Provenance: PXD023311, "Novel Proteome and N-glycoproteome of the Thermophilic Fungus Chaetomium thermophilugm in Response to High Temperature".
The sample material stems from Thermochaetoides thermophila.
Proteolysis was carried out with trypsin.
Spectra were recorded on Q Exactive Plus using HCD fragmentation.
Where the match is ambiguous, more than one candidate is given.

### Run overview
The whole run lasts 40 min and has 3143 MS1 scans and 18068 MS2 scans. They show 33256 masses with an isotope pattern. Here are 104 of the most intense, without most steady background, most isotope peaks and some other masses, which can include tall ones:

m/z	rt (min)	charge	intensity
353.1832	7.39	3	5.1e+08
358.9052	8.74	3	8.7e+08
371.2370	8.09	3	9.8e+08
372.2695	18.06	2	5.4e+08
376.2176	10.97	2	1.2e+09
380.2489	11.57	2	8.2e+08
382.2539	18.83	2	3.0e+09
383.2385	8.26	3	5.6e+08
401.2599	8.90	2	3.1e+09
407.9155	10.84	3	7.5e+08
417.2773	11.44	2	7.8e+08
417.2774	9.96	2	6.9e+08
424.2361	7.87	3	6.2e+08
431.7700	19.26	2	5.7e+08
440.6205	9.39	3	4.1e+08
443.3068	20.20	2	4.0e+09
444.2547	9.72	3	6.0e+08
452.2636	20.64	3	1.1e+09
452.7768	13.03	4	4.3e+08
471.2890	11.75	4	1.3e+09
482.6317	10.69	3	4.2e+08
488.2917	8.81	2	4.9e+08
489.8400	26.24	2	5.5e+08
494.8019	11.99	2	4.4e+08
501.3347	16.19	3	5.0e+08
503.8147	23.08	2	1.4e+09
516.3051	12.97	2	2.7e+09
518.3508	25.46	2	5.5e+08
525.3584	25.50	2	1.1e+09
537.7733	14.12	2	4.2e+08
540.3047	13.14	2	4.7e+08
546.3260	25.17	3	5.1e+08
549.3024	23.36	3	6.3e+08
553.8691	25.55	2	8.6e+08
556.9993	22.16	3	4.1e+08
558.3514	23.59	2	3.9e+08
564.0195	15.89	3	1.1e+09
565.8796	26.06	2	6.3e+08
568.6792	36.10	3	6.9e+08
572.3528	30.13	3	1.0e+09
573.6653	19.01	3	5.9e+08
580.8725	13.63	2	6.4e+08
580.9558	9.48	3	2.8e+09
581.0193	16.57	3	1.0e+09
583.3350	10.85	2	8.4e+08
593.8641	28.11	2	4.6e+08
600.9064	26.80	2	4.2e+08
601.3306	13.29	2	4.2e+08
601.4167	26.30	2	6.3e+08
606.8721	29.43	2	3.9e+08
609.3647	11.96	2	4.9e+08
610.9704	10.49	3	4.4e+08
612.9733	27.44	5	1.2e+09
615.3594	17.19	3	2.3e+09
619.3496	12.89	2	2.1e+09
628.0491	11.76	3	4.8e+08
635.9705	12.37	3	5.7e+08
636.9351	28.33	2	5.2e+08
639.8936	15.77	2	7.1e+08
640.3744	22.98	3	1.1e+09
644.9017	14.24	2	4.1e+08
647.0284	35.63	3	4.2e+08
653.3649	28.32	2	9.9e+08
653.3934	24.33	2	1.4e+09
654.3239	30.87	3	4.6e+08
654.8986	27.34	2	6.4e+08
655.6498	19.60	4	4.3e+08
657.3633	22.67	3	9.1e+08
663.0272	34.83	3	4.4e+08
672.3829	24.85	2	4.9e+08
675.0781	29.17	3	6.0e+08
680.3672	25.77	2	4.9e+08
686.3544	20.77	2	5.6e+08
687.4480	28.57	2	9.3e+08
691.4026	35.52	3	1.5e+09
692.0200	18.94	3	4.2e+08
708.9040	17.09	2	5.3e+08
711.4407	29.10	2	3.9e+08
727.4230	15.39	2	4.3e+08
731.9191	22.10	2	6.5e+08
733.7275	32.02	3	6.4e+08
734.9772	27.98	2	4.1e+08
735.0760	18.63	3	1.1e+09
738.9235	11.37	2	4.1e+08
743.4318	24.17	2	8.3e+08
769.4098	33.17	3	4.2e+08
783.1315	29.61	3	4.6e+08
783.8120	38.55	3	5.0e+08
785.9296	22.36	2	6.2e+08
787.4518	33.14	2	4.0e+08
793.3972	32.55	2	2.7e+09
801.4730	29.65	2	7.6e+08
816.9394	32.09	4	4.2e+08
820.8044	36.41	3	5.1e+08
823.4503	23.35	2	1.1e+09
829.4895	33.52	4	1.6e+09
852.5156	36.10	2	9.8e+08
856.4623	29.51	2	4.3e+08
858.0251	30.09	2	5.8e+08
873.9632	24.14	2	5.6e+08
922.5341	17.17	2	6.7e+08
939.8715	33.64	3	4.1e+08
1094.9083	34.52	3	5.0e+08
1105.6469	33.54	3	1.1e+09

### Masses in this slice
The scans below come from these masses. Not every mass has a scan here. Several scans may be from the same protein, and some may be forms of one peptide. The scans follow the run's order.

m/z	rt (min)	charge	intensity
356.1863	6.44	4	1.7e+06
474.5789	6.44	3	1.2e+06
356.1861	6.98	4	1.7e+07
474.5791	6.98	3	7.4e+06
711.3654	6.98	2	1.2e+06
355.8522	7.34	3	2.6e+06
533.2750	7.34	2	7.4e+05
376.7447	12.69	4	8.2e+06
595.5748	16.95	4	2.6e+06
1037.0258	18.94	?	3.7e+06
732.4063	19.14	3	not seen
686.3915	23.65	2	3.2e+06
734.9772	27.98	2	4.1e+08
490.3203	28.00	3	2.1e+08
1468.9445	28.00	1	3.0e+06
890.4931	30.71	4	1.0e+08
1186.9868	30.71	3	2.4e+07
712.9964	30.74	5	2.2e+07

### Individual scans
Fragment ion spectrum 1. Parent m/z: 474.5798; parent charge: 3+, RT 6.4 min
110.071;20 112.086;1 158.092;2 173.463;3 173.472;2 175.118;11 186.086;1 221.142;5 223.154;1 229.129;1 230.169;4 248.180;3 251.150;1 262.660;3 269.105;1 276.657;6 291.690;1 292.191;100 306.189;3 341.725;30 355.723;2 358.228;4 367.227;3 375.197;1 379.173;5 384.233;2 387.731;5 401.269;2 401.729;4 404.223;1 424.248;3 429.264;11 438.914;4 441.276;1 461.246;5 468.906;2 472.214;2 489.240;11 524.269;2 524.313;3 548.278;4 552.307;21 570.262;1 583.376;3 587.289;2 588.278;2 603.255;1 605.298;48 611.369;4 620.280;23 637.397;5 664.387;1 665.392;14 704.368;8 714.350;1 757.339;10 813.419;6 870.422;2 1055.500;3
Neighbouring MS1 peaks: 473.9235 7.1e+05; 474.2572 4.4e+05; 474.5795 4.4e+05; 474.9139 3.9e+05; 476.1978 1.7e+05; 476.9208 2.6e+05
Possible peptides:
1. [TMT6plex]-HGQLHMNAQ[Deamidated]R 0.98
Protein: UTP--glucose-1-phosphate uridylyltransferase (CTHT_0053750, G0SBJ0, Chaetomium thermophilum)
Annotation:
175.118,y1+
375.197,y3+
489.240,y4+
620.280,y5+
757.339,y6+
379.173,y6++
870.422,y7+
1055.500,y9+
367.227,b1+
424.248,b2+
552.307,b3+
276.657,b3++
665.392,b4+
401.729,b5++
524.269,b7++
158.092,y1-NH3+
472.214,y4-NH3+
603.255,y5-NH3+
524.313,a3+
637.397,a4+
468.906,prec-NH3+++
110.071,imm(H)
112.086,imm(R-NH3)
230.169,whole tag

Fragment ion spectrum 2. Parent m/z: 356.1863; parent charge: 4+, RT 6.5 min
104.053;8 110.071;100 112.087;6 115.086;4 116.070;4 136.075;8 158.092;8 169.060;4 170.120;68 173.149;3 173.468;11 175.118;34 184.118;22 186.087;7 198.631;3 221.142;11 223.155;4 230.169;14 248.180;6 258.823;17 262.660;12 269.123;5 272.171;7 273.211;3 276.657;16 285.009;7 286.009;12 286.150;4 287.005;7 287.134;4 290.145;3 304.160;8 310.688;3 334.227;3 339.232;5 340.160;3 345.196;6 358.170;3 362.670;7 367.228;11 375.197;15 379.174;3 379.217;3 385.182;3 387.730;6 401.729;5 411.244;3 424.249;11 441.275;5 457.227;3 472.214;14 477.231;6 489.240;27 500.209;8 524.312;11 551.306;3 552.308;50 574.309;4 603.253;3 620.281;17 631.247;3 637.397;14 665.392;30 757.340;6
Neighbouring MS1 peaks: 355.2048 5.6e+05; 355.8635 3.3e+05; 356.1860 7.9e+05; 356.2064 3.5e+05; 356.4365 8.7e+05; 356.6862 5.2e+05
Same neutral mass as scan 1, in a different charge state and at about the same time. Shared peaks include scan 1's b4+, b5++, y1+, y3+, y4+, y5+, y6+ and y6++.
Possible peptides:
1. [TMT6plex]-HGQLHMNAQ[Deamidated]R 0.99
Protein: UTP--glucose-1-phosphate uridylyltransferase (CTHT_0053750, G0SBJ0, Chaetomium thermophilum)
Annotation:
175.118,y1+
304.160,y2+
375.197,y3+
489.240,y4+
620.281,y5+
757.340,y6+
379.174,y6++
367.228,b1+
184.118,b1++
424.249,b2+
552.308,b3+
276.657,b3++
665.392,b4+
401.729,b5++
158.092,y1-NH3+
286.150,y2-H2O+
287.134,y2-NH3+
358.170,y3-NH3+
472.214,y4-NH3+
603.253,y5-NH3+
339.232,a1+
524.312,a3+
637.397,a4+
186.087,GQ internal
104.053,imm(M)
110.071,imm(H)
112.087,imm(R-NH3)
230.169,whole tag

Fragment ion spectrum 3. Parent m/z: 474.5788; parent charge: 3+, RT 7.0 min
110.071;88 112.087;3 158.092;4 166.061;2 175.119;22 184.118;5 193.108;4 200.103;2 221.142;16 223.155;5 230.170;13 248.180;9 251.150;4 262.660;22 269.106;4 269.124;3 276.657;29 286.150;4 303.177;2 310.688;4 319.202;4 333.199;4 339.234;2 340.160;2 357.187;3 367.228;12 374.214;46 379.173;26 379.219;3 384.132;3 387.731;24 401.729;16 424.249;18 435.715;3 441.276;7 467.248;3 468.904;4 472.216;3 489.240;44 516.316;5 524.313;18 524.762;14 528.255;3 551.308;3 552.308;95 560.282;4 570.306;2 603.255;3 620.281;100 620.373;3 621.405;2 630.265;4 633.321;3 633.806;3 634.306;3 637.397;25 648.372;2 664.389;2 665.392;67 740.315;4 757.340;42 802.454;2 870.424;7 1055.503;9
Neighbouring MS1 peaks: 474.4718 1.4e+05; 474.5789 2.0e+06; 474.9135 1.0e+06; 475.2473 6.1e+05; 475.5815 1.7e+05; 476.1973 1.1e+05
Same neutral mass as scan 2, in a different charge state and at about the same time. A modification may sit on another residue here, which would move the fragments between the two sites. The peaks in common include scan 2's b3++, b4+, b5++, y1+, y4+, y5+, y6+ and y6++.
Possible peptides:
1. [TMT6plex]-HGQLHMN[Deamidated]AQR 0.99
Protein: UTP--glucose-1-phosphate uridylyltransferase (CTHT_0053750, G0SBJ0, Chaetomium thermophilum)
Annotation:
175.119,y1+
303.177,y2+
374.214,y3+
489.240,y4+
620.281,y5+
757.340,y6+
379.173,y6++
870.424,y7+
435.715,y7++
1055.503,y9+
528.255,y9++
367.228,b1+
184.118,b1++
424.249,b2+
552.308,b3+
276.657,b3++
665.392,b4+
333.199,b4++
802.454,b5+
401.729,b5++
467.248,b6++
524.762,b7++
560.282,b8++
158.092,y1-NH3+
286.150,y2-NH3+
357.187,y3-NH3+
472.216,y4-NH3+
603.255,y5-NH3+
740.315,y6-NH3+
339.234,a1+
524.313,a3+
637.397,a4+
468.904,prec-NH3+++
200.103,AQ internal
223.155,LH-CO internal
251.150,LH internal
269.106,HM internal
384.132,HMN[Deamidated] internal
110.071,imm(H)
112.087,imm(R-NH3)
230.170,whole tag

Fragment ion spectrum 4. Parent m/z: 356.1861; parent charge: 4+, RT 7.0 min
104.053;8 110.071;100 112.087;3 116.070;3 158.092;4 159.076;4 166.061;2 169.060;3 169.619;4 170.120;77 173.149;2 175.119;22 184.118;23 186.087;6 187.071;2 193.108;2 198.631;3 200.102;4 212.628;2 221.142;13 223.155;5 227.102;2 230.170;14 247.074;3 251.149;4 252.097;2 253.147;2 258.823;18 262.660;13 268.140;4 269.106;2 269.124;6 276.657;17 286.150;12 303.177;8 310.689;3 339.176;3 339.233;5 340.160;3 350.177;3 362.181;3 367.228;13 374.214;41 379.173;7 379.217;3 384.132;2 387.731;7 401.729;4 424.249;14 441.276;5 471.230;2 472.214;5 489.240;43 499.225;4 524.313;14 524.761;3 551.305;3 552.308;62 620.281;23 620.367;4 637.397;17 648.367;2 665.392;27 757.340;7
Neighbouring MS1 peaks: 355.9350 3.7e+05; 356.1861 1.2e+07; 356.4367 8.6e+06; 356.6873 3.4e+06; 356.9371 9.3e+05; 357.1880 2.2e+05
Same neutral mass as scan 3, in a different charge state and at about the same time. The peaks in common include that scan's b7++, y1+, y2+, y3+, y4+, y5+, y6+ and y6++.
Possible peptides:
1. [TMT6plex]-HGQLHMN[Deamidated]AQR 0.99
Protein: UTP--glucose-1-phosphate uridylyltransferase (CTHT_0053750, G0SBJ0, Chaetomium thermophilum)
Annotation:
175.119,y1+
303.177,y2+
374.214,y3+
489.240,y4+
620.281,y5+
757.340,y6+
379.173,y6++
367.228,b1+
184.118,b1++
424.249,b2+
212.628,b2++
552.308,b3+
276.657,b3++
665.392,b4+
401.729,b5++
524.761,b7++
350.177,b7+++
158.092,y1-NH3+
286.150,y2-NH3+
471.230,y4-H2O+
472.214,y4-NH3+
648.367,b4-NH3+
339.233,a1+
524.313,a3+
637.397,a4+
159.076,N[Deamidated]A-CO internal
186.087,GQ internal
187.071,N[Deamidated]A internal
200.102,AQ internal
223.155,LH-CO internal
247.074,MN[Deamidated] internal
251.149,LH internal
269.106,HM internal
384.132,HMN[Deamidated] internal
104.053,imm(M)
110.071,imm(H)
112.087,imm(R-NH3)
230.170,whole tag

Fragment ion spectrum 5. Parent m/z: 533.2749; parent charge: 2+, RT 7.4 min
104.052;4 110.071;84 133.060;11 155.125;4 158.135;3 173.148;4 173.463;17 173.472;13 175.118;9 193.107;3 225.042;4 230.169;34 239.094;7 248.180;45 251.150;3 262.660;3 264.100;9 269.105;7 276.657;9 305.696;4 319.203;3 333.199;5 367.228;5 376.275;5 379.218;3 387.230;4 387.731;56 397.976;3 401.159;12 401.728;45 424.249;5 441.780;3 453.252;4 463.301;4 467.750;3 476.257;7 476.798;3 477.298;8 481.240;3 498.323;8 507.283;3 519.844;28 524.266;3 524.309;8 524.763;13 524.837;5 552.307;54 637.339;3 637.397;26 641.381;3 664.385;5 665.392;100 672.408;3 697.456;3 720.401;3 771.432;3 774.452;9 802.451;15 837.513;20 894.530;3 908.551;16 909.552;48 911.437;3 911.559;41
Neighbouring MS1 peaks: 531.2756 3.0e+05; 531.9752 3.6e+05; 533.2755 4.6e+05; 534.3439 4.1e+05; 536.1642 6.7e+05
Against scan 3, this peptide measures about 356.18 Da lighter. Recurring here: scan 3's b1+, b2+, b3+, b4+, b4++, b5+ and b5++. Shifted by that mass: that scan's y4+ to 133.060 (y1+ here), y5+ to 264.100 (y2+ here), y6+ to 401.159 (y3+ here).
Possible peptides:
1. [TMT6plex]-HGQLHMN 0.95
Protein: UTP--glucose-1-phosphate uridylyltransferase (CTHT_0053750, G0SBJ0, Chaetomium thermophilum)
Annotation:
133.060,y1+
264.100,y2+
401.159,y3+
367.228,b1+
424.249,b2+
552.307,b3+
665.392,b4+
333.199,b4++
802.451,b5+
401.728,b5++
524.309,a3+
637.397,a4+
774.452,a5+
524.266,prec-H2O++
524.763,prec-NH3++
251.150,LH internal
269.105,HM internal
104.052,imm(M)
110.071,imm(H)
230.169,whole tag

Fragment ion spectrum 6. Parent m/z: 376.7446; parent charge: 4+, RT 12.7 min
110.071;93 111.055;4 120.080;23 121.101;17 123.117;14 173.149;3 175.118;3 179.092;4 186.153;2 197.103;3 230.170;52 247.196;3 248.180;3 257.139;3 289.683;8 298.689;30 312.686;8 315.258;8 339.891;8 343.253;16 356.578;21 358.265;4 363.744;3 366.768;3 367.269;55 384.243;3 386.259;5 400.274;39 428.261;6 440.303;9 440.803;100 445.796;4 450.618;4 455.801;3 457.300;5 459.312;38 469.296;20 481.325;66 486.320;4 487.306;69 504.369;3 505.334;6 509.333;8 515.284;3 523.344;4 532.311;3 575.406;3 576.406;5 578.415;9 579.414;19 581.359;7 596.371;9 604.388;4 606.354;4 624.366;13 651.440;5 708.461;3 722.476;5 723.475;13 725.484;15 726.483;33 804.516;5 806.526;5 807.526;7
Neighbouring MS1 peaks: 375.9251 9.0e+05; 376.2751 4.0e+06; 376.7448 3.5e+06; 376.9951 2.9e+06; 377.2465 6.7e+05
Possible peptides:
1. [TMT6plex]-LGSHFK[TMT6plex]K[TMT6plex] 0.99
Protein: UTP--glucose-1-phosphate uridylyltransferase (CTHT_0053750, G0SBJ0, Chaetomium thermophilum)
Annotation:
367.269,y2++
440.803,y3++
509.333,y4++
339.891,y4+++
581.359,y6++
343.253,b1+
400.274,b2+
487.306,b3+
624.366,b4+
312.686,b4++
358.265,y1-H2O+
469.296,b3-H2O+
606.354,b4-H2O+
315.258,a1+
459.312,a3+
596.371,a4+
505.334,FK[TMT6plex] internal
110.071,imm(H)
120.080,imm(F)
230.170,whole tag

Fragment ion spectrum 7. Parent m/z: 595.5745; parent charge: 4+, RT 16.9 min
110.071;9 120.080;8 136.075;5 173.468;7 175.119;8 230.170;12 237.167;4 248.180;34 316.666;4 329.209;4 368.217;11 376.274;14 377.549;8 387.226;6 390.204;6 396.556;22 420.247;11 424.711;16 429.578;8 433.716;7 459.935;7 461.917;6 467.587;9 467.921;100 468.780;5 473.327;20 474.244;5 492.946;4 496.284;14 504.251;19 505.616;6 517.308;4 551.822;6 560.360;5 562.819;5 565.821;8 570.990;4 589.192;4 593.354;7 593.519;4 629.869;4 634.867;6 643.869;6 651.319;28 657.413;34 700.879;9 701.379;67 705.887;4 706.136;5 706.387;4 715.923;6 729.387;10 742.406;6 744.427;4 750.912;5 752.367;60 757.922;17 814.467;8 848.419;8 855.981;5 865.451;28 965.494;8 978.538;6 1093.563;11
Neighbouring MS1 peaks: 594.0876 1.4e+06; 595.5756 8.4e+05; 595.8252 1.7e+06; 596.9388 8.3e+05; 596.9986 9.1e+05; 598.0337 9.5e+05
Possible peptides:
1. [TMT6plex]-K[TMT6plex]YEGH[Carbamidomethyl]GVDILTFNQSR 0.60
2. [TMT6plex]-K[TMT6plex]YE[Carbamidomethyl]GHGVDILTFNQSR 0.15
Protein: UTP--glucose-1-phosphate uridylyltransferase (CTHT_0053750, G0SBJ0, Chaetomium thermophilum), if the peptide is right
Annotation (best match):
175.119,y1+
390.204,y3+
504.251,y4+
651.319,y5+
752.367,y6+
865.451,y7+
978.538,y8+
1093.563,y9+
468.780,b4++
565.821,b5++
377.549,b5+++
396.556,b6+++
643.869,b7++
429.578,b7+++
701.379,b8++
467.921,b8+++
757.922,b9++
505.616,b9+++
814.467,b10++
848.419,y7-NH3+
424.711,y7-NH3++
855.981,b11-H2O++
110.071,imm(H)
120.080,imm(F)
136.075,imm(Y)
230.170,whole tag

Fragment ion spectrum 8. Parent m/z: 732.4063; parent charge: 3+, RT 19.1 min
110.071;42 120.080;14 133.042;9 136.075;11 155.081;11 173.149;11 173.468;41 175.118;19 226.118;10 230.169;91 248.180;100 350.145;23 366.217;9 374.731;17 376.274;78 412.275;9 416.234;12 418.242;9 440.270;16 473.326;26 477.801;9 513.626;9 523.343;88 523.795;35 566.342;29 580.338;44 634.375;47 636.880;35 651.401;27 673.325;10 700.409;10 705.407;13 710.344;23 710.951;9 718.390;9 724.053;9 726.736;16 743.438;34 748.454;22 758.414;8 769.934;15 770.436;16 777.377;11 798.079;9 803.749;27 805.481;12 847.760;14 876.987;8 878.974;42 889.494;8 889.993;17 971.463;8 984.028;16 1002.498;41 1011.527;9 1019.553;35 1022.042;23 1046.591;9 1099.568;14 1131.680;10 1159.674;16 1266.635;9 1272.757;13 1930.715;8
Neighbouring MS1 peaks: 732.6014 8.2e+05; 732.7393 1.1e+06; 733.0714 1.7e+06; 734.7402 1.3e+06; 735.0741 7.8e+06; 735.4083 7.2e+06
Possible peptides:
1. [TMT6plex]-ADVK[TMT6plex]GGTIID[Carbamidomethyl]YEGSVR 0.30
Protein: UTP--glucose-1-phosphate uridylyltransferase (CTHT_0053750, G0SBJ0, Chaetomium thermophilum), if the peptide is right
Annotation:
175.118,y1+
418.242,y4+
710.344,y6+
1266.635,y11+
416.234,b2+
743.438,b10++
889.494,b12++
726.736,prec-NH3+++
136.075,imm(Y)
230.169,whole tag
889.993,b12++ 13C

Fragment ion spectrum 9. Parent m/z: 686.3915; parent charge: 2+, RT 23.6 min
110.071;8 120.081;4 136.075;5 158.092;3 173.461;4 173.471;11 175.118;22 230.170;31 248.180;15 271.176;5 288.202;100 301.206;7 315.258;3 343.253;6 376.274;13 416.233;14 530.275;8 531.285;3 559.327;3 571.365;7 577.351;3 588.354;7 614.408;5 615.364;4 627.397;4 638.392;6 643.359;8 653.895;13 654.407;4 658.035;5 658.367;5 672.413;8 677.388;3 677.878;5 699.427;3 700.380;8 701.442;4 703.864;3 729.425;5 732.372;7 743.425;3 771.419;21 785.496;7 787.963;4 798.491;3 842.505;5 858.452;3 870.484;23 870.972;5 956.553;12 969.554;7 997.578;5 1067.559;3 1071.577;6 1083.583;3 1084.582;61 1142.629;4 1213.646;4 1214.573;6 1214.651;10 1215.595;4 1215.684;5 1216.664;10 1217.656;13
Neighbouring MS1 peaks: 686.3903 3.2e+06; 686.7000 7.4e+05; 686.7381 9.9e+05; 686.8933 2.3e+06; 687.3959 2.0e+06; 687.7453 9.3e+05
Possible peptides:
1. [TMT6plex]-ADNLGAVVDLR 0.99
Protein: UTP--glucose-1-phosphate uridylyltransferase (CTHT_0053750, G0SBJ0, Chaetomium thermophilum)
Annotation:
175.118,y1+
288.202,y2+
729.425,y7+
842.505,y8+
956.553,y9+
1071.577,y10+
301.206,b1+
416.233,b2+
530.275,b3+
643.359,b4+
700.380,b5+
771.419,b6+
870.484,b7+
969.554,b8+
1084.582,b9+
158.092,y1-NH3+
271.176,y2-NH3+
1067.559,b9-NH3+
615.364,a4+
743.425,a6+
677.388,prec-H2O++
677.878,prec-NH3++
230.170,whole tag

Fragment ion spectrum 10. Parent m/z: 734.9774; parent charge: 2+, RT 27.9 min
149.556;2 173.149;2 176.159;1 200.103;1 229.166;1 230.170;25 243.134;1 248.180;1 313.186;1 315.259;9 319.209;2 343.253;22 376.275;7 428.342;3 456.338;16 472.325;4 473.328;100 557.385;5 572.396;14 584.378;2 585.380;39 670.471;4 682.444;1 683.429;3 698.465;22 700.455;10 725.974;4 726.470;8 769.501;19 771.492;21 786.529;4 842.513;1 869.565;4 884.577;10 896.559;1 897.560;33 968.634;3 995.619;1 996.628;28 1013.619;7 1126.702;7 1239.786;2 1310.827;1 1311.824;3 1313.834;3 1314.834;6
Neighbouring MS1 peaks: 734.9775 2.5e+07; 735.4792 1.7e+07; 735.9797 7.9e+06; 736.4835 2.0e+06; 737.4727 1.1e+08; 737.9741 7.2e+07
Possible peptides:
1. [TMT6plex]-LLEIAQVPK[TMT6plex] 0.99
Protein: UTP--glucose-1-phosphate uridylyltransferase (CTHT_0053750, G0SBJ0, Chaetomium thermophilum)
Annotation:
376.275,y1+
473.328,y2+
572.396,y3+
700.455,y4+
771.492,y5+
884.577,y6+
1013.619,y7+
1126.702,y8+
343.253,b1+
456.338,b2+
585.380,b3+
698.465,b4+
769.501,b5+
897.560,b6+
996.628,b7+
682.444,y4-H2O+
683.429,y4-NH3+
315.259,a1+
428.342,a2+
557.385,a3+
670.471,a4+
869.565,a6+
968.634,a7+
725.974,prec-H2O++
726.470,prec-NH3++
200.103,AQ internal
243.134,LE internal
313.186,IAQ internal
230.170,whole tag

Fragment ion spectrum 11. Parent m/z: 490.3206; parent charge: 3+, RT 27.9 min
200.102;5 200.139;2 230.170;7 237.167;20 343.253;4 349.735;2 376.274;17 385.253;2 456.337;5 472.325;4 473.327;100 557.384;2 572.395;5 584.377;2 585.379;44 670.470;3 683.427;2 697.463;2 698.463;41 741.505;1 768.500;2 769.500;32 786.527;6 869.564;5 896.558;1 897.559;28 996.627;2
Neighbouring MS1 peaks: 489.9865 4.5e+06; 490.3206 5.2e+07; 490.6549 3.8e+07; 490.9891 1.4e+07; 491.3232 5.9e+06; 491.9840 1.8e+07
The same neutral mass as scan 10, in a different charge state and at about the same time. Recurring here: that scan's b3+, b4+, b5+, b6+, b7+, y1+, y2+ and y3+.
Possible peptides:
1. [TMT6plex]-LLEIAQVPK[TMT6plex] 0.99
Protein: UTP--glucose-1-phosphate uridylyltransferase (CTHT_0053750, G0SBJ0, Chaetomium thermophilum)
Annotation:
376.274,y1+
473.327,y2+
237.167,y2++
572.395,y3+
343.253,b1+
456.337,b2+
585.379,b3+
698.463,b4+
769.500,b5+
897.559,b6+
996.627,b7+
683.427,y4-NH3+
557.384,a3+
670.470,a4+
741.505,a5+
869.564,a6+
200.102,AQ internal
230.170,whole tag

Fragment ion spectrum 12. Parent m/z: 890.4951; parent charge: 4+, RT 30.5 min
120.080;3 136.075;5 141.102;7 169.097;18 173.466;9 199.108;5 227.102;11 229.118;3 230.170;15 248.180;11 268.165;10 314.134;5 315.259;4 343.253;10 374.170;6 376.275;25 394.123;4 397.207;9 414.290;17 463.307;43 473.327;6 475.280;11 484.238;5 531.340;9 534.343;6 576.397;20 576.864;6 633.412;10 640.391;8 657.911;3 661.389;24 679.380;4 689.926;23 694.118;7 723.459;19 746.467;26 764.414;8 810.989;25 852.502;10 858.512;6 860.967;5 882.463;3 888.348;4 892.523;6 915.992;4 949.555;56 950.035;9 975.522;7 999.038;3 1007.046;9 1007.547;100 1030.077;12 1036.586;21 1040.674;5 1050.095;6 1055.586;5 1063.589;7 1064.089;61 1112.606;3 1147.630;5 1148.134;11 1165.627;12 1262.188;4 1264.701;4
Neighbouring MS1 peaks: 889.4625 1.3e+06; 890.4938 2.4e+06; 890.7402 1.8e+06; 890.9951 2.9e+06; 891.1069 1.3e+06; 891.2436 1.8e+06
Possible peptides:
1. [TMT6plex]-IAPPAK[TMT6plex]DQVIEYDDLPAVESPEFLSK[TMT6plex] 0.99
Protein: UTP--glucose-1-phosphate uridylyltransferase (CTHT_0053750, G0SBJ0, Chaetomium thermophilum)
Annotation:
376.275,y1+
463.307,y2+
576.397,y3+
723.459,y4+
852.502,y5+
949.555,y6+
475.280,y6++
1036.586,y7+
1165.627,y8+
1264.701,y9+
343.253,b1+
414.290,b2+
640.391,b8++
689.926,b9++
746.467,b10++
810.989,b11++
892.523,b12++
950.035,b13++
1007.547,b14++
1064.089,b15++
1112.606,b16++
1148.134,b17++
1262.188,b19++
999.038,b14-NH3++
315.259,a1+
141.102,AP-CO internal
169.097,AP internal
199.108,PE-CO internal
227.102,PE internal
229.118,DL internal
268.165,PAV internal
314.134,ESP internal
374.170,PEF internal
394.123,YDD internal
397.207,DLPA internal
484.238,PAVES internal
120.080,imm(F)
136.075,imm(Y)
230.170,whole tag

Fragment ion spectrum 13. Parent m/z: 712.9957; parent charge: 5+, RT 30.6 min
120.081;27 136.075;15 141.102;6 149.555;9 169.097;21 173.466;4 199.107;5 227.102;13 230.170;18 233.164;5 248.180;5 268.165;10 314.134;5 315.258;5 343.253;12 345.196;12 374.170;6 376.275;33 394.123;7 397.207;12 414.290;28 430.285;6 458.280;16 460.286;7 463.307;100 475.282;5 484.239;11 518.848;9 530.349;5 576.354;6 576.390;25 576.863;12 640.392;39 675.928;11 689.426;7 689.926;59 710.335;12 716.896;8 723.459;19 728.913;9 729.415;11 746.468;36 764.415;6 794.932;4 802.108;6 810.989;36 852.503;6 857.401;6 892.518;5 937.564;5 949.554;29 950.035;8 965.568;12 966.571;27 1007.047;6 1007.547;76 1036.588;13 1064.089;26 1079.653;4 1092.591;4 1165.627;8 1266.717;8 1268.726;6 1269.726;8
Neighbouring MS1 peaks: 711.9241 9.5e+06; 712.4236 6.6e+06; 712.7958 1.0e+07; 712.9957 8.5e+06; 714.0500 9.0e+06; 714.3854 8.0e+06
Possible peptides:
1. [TMT6plex]-IAPPAK[TMT6plex]DQVIEYDDLPAVESPEFLSK[TMT6plex] isolated at M+2 0.99
Protein: UTP--glucose-1-phosphate uridylyltransferase (CTHT_0053750, G0SBJ0, Chaetomium thermophilum)
Annotation:
376.275,y1+
463.307,y2+
576.390,y3+
723.459,y4+
852.503,y5+
949.554,y6+
475.282,y6++
1036.588,y7+
1165.627,y8+
716.896,y11++
343.253,b1+
414.290,b2+
518.848,b6++
640.392,b8++
689.926,b9++
746.468,b10++
810.989,b11++
892.518,b12++
950.035,b13++
1007.547,b14++
1064.089,b15++
315.258,a1+
141.102,AP-CO internal
169.097,AP internal
199.107,PE-CO internal
227.102,PE internal
268.165,PAV internal
314.134,ESP internal
374.170,PEF internal
394.123,YDD internal
397.207,DLPA internal
484.239,PAVES internal
120.081,imm(F)
136.075,imm(Y)
230.170,whole tag

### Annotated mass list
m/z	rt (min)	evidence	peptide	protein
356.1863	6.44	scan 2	[TMT6plex]-HGQLHMNAQ[Deamidated]R	UTP--glucose-1-phosphate uridylyltransferase (G0SBJ0)
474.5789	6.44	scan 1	[TMT6plex]-HGQLHMNAQ[Deamidated]R	UTP--glucose-1-phosphate uridylyltransferase (G0SBJ0)
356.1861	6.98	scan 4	[TMT6plex]-HGQLHMN[Deamidated]AQR	UTP--glucose-1-phosphate uridylyltransferase (G0SBJ0)
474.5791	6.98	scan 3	[TMT6plex]-HGQLHMN[Deamidated]AQR	UTP--glucose-1-phosphate uridylyltransferase (G0SBJ0)
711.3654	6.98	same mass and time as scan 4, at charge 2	[TMT6plex]-HGQLHMN[Deamidated]AQR	UTP--glucose-1-phosphate uridylyltransferase (G0SBJ0)
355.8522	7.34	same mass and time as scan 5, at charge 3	[TMT6plex]-HGQLHMN	UTP--glucose-1-phosphate uridylyltransferase (G0SBJ0)
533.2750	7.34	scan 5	[TMT6plex]-HGQLHMN	UTP--glucose-1-phosphate uridylyltransferase (G0SBJ0)
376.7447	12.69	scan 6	[TMT6plex]-LGSHFK[TMT6plex]K[TMT6plex]	UTP--glucose-1-phosphate uridylyltransferase (G0SBJ0)
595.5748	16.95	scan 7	[TMT6plex]-K[TMT6plex]YEGH[Carbamidomethyl]GVDILTFNQSR (uncertain)	UTP--glucose-1-phosphate uridylyltransferase (G0SBJ0), if the peptide is right
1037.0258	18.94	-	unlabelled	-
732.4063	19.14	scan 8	[TMT6plex]-ADVK[TMT6plex]GGTIID[Carbamidomethyl]YEGSVR (only a guess)	UTP--glucose-1-phosphate uridylyltransferase (G0SBJ0), if the peptide is right
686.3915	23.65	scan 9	[TMT6plex]-ADNLGAVVDLR	UTP--glucose-1-phosphate uridylyltransferase (G0SBJ0)
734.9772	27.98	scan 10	[TMT6plex]-LLEIAQVPK[TMT6plex]	UTP--glucose-1-phosphate uridylyltransferase (G0SBJ0)
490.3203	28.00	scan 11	[TMT6plex]-LLEIAQVPK[TMT6plex]	UTP--glucose-1-phosphate uridylyltransferase (G0SBJ0)
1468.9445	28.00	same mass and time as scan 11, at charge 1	[TMT6plex]-LLEIAQVPK[TMT6plex]	UTP--glucose-1-phosphate uridylyltransferase (G0SBJ0)
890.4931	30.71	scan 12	[TMT6plex]-IAPPAK[TMT6plex]DQVIEYDDLPAVESPEFLSK[TMT6plex]	UTP--glucose-1-phosphate uridylyltransferase (G0SBJ0)
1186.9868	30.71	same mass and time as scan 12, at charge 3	[TMT6plex]-IAPPAK[TMT6plex]DQVIEYDDLPAVESPEFLSK[TMT6plex]	UTP--glucose-1-phosphate uridylyltransferase (G0SBJ0)
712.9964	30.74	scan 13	[TMT6plex]-IAPPAK[TMT6plex]DQVIEYDDLPAVESPEFLSK[TMT6plex] isolated at M+2	UTP--glucose-1-phosphate uridylyltransferase (G0SBJ0)

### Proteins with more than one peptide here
- Scans 1, 2, 3, 4, 5, 6, 9, 10, 11, 12 and 13: 6 peptides of UTP--glucose-1-phosphate uridylyltransferase (CTHT_0053750, G0SBJ0, Chaetomium thermophilum). These scans cover residues 178-203, 345-355, 393-401, 508-517 and 526-532 of its 602 residues. Scans 7 and 8 may belong here too.